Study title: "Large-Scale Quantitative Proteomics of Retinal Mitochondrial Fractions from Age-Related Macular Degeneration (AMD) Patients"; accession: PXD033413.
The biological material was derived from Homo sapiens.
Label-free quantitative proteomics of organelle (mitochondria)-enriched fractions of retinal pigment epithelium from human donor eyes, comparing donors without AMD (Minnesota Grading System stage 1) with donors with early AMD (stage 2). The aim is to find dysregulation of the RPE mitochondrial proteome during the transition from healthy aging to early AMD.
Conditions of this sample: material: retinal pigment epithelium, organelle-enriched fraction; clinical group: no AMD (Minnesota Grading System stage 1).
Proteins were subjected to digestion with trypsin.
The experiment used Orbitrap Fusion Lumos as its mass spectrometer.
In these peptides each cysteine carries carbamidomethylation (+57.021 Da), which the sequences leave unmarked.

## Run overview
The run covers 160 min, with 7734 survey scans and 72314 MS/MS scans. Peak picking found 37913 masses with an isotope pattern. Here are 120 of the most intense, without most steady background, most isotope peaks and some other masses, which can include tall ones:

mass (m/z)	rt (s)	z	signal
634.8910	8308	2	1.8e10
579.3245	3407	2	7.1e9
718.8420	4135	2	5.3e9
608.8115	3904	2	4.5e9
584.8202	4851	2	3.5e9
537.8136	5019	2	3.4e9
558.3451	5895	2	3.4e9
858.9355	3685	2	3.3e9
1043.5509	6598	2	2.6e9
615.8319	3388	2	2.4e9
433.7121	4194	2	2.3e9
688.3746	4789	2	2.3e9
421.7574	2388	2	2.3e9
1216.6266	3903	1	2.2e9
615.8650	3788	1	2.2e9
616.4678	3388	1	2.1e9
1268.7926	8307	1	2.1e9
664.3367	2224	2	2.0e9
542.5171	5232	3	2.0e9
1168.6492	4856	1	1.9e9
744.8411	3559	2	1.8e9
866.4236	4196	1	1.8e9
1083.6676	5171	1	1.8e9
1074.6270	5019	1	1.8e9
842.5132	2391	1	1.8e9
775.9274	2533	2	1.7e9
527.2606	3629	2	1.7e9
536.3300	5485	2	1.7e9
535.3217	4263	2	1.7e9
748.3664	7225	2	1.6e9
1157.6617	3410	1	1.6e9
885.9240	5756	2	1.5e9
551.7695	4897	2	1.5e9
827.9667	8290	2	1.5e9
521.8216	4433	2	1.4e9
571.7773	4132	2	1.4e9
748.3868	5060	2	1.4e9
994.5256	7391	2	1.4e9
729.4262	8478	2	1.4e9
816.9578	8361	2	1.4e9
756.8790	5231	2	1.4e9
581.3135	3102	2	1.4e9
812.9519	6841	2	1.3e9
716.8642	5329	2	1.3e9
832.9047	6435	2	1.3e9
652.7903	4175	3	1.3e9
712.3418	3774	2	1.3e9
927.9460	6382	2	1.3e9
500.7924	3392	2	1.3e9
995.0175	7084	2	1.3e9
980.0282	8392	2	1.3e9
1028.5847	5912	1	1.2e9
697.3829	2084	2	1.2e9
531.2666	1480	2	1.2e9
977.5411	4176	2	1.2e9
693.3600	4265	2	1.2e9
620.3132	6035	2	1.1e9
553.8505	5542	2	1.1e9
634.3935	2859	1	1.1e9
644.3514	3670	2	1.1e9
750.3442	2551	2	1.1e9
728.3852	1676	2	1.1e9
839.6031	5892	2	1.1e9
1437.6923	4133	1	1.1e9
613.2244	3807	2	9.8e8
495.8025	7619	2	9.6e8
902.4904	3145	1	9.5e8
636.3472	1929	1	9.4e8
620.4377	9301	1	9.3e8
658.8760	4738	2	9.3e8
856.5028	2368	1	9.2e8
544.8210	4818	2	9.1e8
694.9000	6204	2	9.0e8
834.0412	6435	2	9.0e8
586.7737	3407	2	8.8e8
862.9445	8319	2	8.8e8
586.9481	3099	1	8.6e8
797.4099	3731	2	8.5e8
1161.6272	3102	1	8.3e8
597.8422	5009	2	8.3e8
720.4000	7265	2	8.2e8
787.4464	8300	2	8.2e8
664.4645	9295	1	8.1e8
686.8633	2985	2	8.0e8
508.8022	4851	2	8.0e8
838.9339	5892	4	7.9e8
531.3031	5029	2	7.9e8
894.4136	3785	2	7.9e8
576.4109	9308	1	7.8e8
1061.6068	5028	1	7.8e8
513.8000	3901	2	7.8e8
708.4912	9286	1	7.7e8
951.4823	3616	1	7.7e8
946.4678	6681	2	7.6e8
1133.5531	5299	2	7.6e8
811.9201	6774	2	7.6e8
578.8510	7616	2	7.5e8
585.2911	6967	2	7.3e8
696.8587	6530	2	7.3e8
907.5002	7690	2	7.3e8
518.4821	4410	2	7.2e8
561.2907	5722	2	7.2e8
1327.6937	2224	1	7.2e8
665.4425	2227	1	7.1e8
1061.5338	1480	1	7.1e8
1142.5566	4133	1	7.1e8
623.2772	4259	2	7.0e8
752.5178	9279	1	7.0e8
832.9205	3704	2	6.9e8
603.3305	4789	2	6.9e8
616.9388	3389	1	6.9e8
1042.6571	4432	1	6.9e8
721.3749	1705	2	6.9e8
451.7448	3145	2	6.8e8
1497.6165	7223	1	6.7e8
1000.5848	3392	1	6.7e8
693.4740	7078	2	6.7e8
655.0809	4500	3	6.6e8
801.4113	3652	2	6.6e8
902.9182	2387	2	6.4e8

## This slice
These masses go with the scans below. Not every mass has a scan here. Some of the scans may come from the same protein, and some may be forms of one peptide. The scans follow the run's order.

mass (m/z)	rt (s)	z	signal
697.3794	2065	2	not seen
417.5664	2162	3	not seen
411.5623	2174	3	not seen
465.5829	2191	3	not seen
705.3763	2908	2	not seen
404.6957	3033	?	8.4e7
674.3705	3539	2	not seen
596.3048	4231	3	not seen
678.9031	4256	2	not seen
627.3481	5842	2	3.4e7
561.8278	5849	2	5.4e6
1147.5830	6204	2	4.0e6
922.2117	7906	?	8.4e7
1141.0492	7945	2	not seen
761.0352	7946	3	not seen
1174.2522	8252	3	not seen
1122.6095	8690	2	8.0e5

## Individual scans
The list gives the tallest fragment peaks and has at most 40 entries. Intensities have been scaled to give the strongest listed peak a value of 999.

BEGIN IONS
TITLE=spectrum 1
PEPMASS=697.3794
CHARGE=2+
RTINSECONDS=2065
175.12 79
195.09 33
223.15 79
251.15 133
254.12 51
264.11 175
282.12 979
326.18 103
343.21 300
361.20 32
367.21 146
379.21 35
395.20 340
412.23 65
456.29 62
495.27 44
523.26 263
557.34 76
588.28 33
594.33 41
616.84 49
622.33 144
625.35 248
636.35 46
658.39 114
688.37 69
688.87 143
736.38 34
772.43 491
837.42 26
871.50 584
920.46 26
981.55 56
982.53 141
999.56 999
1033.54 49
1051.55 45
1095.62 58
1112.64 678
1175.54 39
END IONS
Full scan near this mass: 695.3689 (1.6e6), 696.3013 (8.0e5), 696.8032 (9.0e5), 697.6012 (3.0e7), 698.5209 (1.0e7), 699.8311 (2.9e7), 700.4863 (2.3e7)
Fragment assignments: 175.12 y1, 195.09 internal-GH, 223.15 internal-HL-28, 251.15 internal-HL, 254.12 a3, 264.11 b3-18, 282.12 b3, 326.18 y3-17, 343.21 y3, 367.21 a4, 379.21 internal-HLQ, 395.20 b4, 456.29 y4, 495.27 a5, 523.26 b5, 557.34 y5, 594.33 a6, 616.84 y11-17(2+), 622.33 b6, 625.35 y11(2+), 658.39 y6, 688.37 parent-18(2+), 688.87 parent-17(2+), 736.38 b7, 772.43 y7, 837.42 b8, 871.50 y8, 920.46 b9-18, 981.55 y9-18, 982.53 y9-17, 999.56 y9, 1033.54 b10-18, 1051.55 b10, 1095.62 y10-17, 1112.64 y10
Sequence: SGHLQVNTTLPAR
Estimated confidence: 0.99

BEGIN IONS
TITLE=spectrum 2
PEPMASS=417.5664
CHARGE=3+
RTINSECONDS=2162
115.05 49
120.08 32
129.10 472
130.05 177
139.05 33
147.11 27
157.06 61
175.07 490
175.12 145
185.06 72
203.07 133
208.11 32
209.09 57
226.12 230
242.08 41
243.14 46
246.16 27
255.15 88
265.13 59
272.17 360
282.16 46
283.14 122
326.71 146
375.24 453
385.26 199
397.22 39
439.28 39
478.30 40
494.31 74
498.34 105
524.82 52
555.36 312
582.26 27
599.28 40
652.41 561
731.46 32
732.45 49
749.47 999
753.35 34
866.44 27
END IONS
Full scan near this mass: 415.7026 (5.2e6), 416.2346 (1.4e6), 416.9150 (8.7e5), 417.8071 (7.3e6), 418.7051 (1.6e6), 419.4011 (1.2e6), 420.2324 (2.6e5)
Fragment assignments: 175.07 a2, 175.12 y1, 185.06 b2-18, 203.07 b2, 242.08 b3-18, 243.14 internal-NK, 255.15 y2-17, 272.17 y2, 326.71 y6(2+), 375.24 y7(2+), 385.26 y3, 397.22 internal-GNKP, 439.28 y8(2+), 478.30 internal-PPGLL, 498.34 y4, 524.82 y10(2+), 555.36 y5, 599.28 b6, 652.41 y6, 732.45 y7-17, 749.47 y7, 753.35 b8, 866.44 b9
Sequence: DSGNKPPGLLPR
Estimated confidence: 0.99

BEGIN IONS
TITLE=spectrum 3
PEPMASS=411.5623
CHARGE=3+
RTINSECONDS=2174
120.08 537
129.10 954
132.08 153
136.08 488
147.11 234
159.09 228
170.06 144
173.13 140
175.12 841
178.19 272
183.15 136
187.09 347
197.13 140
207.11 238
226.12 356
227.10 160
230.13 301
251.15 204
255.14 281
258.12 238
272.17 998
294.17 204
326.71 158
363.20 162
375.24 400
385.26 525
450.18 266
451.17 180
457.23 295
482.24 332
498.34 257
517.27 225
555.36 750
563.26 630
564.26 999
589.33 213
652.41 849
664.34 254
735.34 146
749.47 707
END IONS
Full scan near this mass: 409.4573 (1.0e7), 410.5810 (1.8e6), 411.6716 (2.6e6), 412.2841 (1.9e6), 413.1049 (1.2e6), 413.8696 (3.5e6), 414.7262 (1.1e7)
Against scan 2, this peptide measures about 18.01 Da lighter. The peaks in common include scan 2's y2, y3, y4, y5, y6, y6(2+), y7 and y7(2+). Shifted by that mass: that scan's b8 to 735.34.
Fragment assignments: 175.12 y1, 255.14 y2-17, 272.17 y2, 326.71 y6(2+), 375.24 y7(2+), 385.26 y3, 498.34 y4, 555.36 y5, 563.26 b6-18, 652.41 y6, 735.34 b8, 749.47 y7
Sequence: D[-18.0106]SGNKPPGLLPR
Estimated confidence: 0.65
Lower-ranked matches: DS[-18.0106]GNKPPGLLPR [0.20]; something else [0.15]
The peaks do not settle the modification site.

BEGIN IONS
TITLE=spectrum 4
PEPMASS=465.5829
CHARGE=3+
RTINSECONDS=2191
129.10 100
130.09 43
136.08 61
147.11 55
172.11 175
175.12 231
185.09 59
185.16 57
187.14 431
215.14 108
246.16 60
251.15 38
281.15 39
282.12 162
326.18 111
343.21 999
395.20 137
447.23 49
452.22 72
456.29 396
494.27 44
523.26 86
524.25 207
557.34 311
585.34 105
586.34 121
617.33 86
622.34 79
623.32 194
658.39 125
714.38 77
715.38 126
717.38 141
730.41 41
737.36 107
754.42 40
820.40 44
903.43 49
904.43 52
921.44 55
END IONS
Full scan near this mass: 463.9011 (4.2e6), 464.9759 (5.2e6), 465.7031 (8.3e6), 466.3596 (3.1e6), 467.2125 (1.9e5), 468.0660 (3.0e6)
Against scan 1, the neutral mass is about 0.98 Da heavier. Shared peaks include that scan's b3, b4, y1, y3, y4, y5 and y6. Shifted by that mass: scan 1's b5 to 524.25, b6 to 623.32, b7 to 737.36.
Fragment assignments: 172.11 y3(2+), 175.12 y1, 187.14 internal-TL-28, 215.14 internal-TL, 246.16 y2, 251.15 internal-HL, 282.12 b3, 326.18 y3-17, 343.21 y3, 395.20 b4, 456.29 y4, 524.25 b5, 557.34 y5, 623.32 b6, 658.39 y6, 737.36 b7, 754.42 y7-18, 820.40 b8-18, 921.44 b9-18
Sequence: SGHLQ[+0.9840]VNTTLPAR
Estimated confidence: 0.70
Lower-ranked matches: SGHLQVN[+0.9840]TTLPAR [0.30]
The peaks do not settle the modification site.

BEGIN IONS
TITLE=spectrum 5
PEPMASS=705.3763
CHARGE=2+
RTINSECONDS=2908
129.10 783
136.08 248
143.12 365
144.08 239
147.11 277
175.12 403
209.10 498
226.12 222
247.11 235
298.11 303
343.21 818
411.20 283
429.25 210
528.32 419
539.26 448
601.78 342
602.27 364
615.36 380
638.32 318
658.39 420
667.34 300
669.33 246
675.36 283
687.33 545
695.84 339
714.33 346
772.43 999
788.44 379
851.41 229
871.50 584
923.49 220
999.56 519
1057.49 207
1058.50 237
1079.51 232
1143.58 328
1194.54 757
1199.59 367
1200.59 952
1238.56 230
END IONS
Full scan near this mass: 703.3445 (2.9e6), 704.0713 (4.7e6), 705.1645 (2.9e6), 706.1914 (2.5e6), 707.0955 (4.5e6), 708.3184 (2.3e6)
Against scan 1, the neutral mass is about 15.99 Da heavier. Recurring here: scan 1's y1, y3, y6, y7, y8 and y9. Shifted by that mass: that scan's b3 to 298.11, b4 to 411.20, b5 to 539.26, b6 to 638.32.
Fragment assignments: 175.12 y1, 298.11 b3, 343.21 y3, 411.20 b4, 539.26 b5, 638.32 b6, 658.39 y6, 772.43 y7, 871.50 y8, 999.56 y9
Sequence: SGH[+15.9949]LQVNTTLPAR
Estimated confidence: 0.70
Lower-ranked matches: something else [0.30]

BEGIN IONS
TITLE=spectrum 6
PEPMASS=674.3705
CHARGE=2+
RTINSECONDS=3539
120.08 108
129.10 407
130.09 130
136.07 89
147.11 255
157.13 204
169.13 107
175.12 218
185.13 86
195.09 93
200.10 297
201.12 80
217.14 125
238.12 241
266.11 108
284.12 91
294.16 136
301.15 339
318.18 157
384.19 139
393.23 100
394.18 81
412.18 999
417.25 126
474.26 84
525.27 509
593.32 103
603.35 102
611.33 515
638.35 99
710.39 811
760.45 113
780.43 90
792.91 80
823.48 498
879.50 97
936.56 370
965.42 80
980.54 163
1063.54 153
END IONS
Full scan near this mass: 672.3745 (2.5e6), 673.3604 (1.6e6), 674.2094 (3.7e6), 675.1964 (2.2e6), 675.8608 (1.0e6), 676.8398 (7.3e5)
Fragment assignments: 129.10 y1-18, 130.09 y1-17, 147.11 y1, 195.09 internal-GH, 200.10 internal-AQ, 266.11 b3-18, 284.12 b3, 294.16 internal-VGH, 301.15 y3-17, 318.18 y3, 384.19 a4, 393.23 internal-VGHV, 394.18 b4-18, 412.18 b4, 417.25 y4, 525.27 b5, 611.33 y6, 638.35 b6, 710.39 y7, 823.48 y8, 936.56 y9
Sequence: [-17.0265]-QTAQLIVGHVGNK
Estimated confidence: 0.99

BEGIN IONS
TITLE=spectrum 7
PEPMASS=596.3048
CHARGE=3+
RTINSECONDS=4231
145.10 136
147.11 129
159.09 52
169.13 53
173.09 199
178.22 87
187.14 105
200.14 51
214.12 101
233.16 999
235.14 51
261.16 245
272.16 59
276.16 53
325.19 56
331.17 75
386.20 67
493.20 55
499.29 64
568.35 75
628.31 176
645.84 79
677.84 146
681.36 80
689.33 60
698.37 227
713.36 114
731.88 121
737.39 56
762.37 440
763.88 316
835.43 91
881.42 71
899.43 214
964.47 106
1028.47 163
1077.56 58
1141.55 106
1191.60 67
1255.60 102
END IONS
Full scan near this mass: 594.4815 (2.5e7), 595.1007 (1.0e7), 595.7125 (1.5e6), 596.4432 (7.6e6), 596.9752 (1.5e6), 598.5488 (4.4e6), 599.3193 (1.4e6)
Fragment assignments: 145.10 internal-TA-28, 147.11 y1, 173.09 internal-TA, 214.12 internal-VN, 233.16 a2, 261.16 b2, 272.16 internal-TAV, 276.16 y2, 386.20 internal-TAVN, 493.20 internal-EHPE, 628.31 y10(2+), 645.84 y11-64(2+), 677.84 y11(2+), 681.36 y12-64(2+), 698.37 y6-64, 713.36 y12(2+), 731.88 y13-64(2+), 762.37 y6, 763.88 y13(2+), 835.43 y7-64, 881.42 y7-18, 899.43 y7, 964.47 y8-64, 1028.47 y8, 1077.56 y9-64, 1141.55 y9, 1191.60 y10-64, 1255.60 y10
Sequence: FLTAVNLEHPEM[+15.9949]LEK
Estimated confidence: 0.99

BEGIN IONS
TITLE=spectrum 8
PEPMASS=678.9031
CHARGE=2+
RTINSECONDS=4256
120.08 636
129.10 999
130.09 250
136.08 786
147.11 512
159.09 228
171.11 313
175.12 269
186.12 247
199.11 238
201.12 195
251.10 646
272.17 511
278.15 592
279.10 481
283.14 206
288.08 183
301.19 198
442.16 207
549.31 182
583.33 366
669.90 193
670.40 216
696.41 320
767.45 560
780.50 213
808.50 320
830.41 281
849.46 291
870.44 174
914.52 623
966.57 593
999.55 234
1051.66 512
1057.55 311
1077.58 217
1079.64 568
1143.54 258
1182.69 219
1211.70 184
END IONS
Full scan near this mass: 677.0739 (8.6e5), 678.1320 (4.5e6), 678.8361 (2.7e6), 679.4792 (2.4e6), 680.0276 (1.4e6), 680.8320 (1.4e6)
Fragment assignments: 129.10 y1-18, 130.09 y1-17, 147.11 y1, 278.15 y2, 549.31 y5, 669.90 parent-18(2+), 670.40 parent-18(2+) 13C, 780.50 a7, 808.50 b7, 966.57 b9, 1051.66 a10, 1079.64 b10
Sequence: QLRPSLITGIMK
Estimated confidence: 0.85
Lower-ranked matches: something else [0.15]

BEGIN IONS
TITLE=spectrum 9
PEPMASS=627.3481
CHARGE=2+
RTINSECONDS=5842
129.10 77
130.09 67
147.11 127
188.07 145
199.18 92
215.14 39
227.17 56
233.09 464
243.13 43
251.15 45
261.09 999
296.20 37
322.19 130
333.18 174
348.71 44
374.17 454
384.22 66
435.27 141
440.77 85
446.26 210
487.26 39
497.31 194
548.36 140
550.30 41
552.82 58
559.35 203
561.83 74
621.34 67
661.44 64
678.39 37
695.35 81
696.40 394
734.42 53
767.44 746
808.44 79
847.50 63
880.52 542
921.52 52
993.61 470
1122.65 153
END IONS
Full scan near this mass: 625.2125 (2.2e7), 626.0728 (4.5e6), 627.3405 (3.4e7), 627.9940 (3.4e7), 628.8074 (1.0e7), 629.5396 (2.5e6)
Fragment assignments: 129.10 y1-18, 130.09 y1-17, 147.11 y1, 199.18 internal-LL-28, 215.14 internal-EL-28, 227.17 internal-LL, 233.09 a2, 243.13 internal-EL, 251.15 internal-HL, 261.09 b2, 322.19 internal-LAH, 333.18 y3, 348.71 y6(2+), 374.17 b3, 384.22 y7(2+), 435.27 internal-LLAH, 440.77 y8(2+), 446.26 y4, 487.26 b4, 497.31 y9(2+), 552.82 y10-18(2+), 559.35 y5, 561.83 y10(2+), 678.39 y6-18, 695.35 b6, 696.40 y6, 767.44 y7, 808.44 b7, 880.52 y8, 921.52 b8, 993.61 y9, 1122.65 y10
Sequence: MELLAHLLGEK
Estimated confidence: 0.99

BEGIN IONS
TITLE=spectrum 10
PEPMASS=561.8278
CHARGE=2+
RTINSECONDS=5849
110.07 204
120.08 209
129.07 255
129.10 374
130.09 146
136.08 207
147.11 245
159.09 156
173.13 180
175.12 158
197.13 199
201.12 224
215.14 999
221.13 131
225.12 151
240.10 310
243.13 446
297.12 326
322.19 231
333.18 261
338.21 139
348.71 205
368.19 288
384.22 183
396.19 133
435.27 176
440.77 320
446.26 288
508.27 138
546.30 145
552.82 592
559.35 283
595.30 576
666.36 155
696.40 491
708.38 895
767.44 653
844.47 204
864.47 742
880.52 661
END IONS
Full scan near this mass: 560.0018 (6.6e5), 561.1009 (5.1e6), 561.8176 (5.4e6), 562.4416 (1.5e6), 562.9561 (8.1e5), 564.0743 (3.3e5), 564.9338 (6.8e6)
Against scan 9, the neutral mass is about 131.04 Da lighter. Recurring here: scan 9's y4, y5, y6, y6(2+), y7, y7(2+), y8 and y8(2+). Moved by the same mass: scan 9's b3 to 243.13 (b2 here).
Fragment assignments: 110.07 immonium H, 129.10 y1-18, 130.09 y1-17, 147.11 y1, 215.14 a2, 225.12 b2-18, 243.13 b2, 322.19 internal-LAH, 333.18 y3, 338.21 b3-18, 348.71 y6(2+), 384.22 y7(2+), 435.27 internal-LLAH, 440.77 y8(2+), 446.26 y4, 546.30 b5-18, 552.82 parent-18(2+), 559.35 y5, 696.40 y6, 767.44 y7, 880.52 y8
Sequence: ELLAHLLGEK
Estimated confidence: 0.99

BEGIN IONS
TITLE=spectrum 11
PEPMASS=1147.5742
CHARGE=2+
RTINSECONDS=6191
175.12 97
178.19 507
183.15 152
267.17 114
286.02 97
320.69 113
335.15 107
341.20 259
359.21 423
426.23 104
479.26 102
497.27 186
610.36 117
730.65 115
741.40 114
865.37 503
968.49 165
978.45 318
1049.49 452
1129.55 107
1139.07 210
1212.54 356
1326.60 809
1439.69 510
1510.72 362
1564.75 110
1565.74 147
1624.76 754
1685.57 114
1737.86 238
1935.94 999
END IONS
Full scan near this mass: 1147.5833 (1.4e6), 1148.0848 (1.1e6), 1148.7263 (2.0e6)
Fragment assignments: 175.12 y1, 335.15 y2, 341.20 b3-18, 359.21 b3, 497.27 internal-PTINA, 610.36 internal-PTINAI, 865.37 y7, 968.49 y17(2+), 978.45 y8, 1049.49 y9, 1139.07 parent-17(2+), 1212.54 y10, 1326.60 y11, 1439.69 y12, 1510.72 y13, 1624.76 y14, 1737.86 y15, 1935.94 y17
Sequence: KMVPTINAINYALGNEMVCR
Estimated confidence: 0.99

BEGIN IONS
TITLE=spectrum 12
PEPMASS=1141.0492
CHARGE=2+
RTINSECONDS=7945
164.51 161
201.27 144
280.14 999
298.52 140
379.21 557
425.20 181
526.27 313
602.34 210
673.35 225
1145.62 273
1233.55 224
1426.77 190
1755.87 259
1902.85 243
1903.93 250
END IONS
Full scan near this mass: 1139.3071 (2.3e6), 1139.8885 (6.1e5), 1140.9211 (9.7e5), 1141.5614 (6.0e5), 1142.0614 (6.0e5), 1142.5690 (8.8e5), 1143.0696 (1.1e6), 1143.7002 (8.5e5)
Fragment assignments: 280.14 b3, 379.21 b4, 526.27 b5, 602.34 y5, 673.35 b6, 1145.62 y10, 1233.55 b11
Sequence: AAHVFFTDSCPDALFNELVK
Estimated confidence: 0.90

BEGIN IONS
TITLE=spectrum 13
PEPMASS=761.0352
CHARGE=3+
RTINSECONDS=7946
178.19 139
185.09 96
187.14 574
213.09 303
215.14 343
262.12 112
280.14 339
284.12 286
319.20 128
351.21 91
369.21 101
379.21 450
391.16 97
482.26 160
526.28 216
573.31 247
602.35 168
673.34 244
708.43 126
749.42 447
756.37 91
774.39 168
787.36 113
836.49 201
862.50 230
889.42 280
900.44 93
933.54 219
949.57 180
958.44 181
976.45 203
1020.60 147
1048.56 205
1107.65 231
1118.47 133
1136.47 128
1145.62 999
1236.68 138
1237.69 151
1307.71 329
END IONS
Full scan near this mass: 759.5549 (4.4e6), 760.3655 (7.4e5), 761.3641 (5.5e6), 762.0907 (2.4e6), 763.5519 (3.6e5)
Same neutral mass as scan 12, at another charge and at about the same time. Recurring here: scan 12's b3, b4, b5, b6, y5 and y10.
Fragment assignments: 185.09 internal-PD-28, 213.09 internal-PD, 280.14 b3, 284.12 internal-PDA, 379.21 b4, 391.16 internal-FNE, 526.28 b5, 573.31 y10(2+), 602.35 y5, 673.34 b6, 749.42 y6, 756.37 b7-18, 774.39 b7, 862.50 y7, 889.42 b8, 933.54 y8, 958.44 b9-18, 976.45 b9, 1048.56 y9, 1118.47 b10-18, 1136.47 b10, 1145.62 y10
Sequence: AAHVFFTDSCPDALFNELVK
Estimated confidence: 0.99

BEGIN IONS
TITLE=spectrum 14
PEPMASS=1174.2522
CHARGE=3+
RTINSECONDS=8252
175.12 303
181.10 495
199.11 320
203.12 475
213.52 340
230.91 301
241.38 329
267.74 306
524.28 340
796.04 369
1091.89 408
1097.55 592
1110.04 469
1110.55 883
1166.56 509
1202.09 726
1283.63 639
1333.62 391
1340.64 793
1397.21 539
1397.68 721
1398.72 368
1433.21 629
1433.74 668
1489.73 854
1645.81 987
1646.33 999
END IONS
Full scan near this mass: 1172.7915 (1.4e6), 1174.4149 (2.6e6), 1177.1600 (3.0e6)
Fragment assignments: 175.12 y1, 203.12 a2, 524.28 b5-18, 1110.04 y18(2+), 1166.56 y19(2+), 1202.09 y20(2+), 1283.63 y21(2+), 1340.64 y22(2+), 1397.21 y23(2+), 1489.73 y25(2+)
Sequence: MVPTINAINYALGNEMVCRGIWQCLSPQKR selected as M+1
Estimated confidence: 0.90

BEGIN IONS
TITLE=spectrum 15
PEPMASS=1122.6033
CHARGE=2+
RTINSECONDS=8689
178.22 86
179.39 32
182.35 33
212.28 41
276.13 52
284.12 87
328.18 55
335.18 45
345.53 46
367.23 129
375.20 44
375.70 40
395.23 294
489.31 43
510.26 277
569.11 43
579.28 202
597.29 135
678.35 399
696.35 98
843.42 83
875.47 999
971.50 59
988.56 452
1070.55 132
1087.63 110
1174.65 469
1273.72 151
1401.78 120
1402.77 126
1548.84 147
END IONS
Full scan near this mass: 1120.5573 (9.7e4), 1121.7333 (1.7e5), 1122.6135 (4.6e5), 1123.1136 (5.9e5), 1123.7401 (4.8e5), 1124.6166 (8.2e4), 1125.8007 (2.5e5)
Fragment assignments: 276.13 internal-FQ, 328.18 internal-LVD, 367.23 a4, 375.20 internal-VFQ, 395.23 b4, 510.26 b5, 579.28 b6-18, 597.29 b6, 678.35 b7-18, 696.35 b7, 843.42 b8, 875.47 y8, 988.56 y9, 1070.55 b10, 1087.63 y10, 1174.65 y11, 1273.72 y12, 1401.78 y13, 1548.84 y14
Sequence: [-17.0265]-QALVDSVFQVSVLPGNVGYLR
Estimated confidence: 0.99

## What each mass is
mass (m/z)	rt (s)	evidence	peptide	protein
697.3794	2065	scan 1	SGHLQVNTTLPAR	RGR
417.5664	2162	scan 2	DSGNKPPGLLPR	GSTK1
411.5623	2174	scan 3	D[-18.0106]SGNKPPGLLPR (site uncertain)	GSTK1
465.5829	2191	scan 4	SGHLQ[+0.9840]VNTTLPAR (site uncertain)	RGR
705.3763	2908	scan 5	SGH[+15.9949]LQVNTTLPAR (uncertain)	RGR, if the peptide is right
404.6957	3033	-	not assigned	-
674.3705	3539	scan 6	[-17.0265]-QTAQLIVGHVGNK	FAM120C
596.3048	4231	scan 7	FLTAVNLEHPEM[+15.9949]LEK	GSTK1
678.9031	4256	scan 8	QLRPSLITGIMK	GSTK1
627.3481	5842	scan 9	MELLAHLLGEK	GSTK1
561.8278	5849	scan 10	ELLAHLLGEK	GSTK1
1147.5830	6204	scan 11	KMVPTINAINYALGNEMVCR	RGR
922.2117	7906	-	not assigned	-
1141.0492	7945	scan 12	AAHVFFTDSCPDALFNELVK	STXBP1
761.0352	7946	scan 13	AAHVFFTDSCPDALFNELVK	STXBP1
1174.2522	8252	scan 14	MVPTINAINYALGNEMVCRGIWQCLSPQKR selected as M+1	RGR
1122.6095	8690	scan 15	[-17.0265]-QALVDSVFQVSVLPGNVGYLR	RBP3

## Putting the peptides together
- Scans 1, 4, 11 and 14: 3 peptides of RPE-retinal G protein-coupled receptor (RGR, P47804). These scans cover residues 206-218 and 255-285 of its 291 residues. Scan 5 may belong here too.
- Scans 2, 3, 7, 8, 9 and 10: 5 peptides of Glutathione S-transferase kappa 1 (GSTK1, Q9Y2Q3). These scans cover residues 38-61, 102-116 and 203-213 of its 226 residues.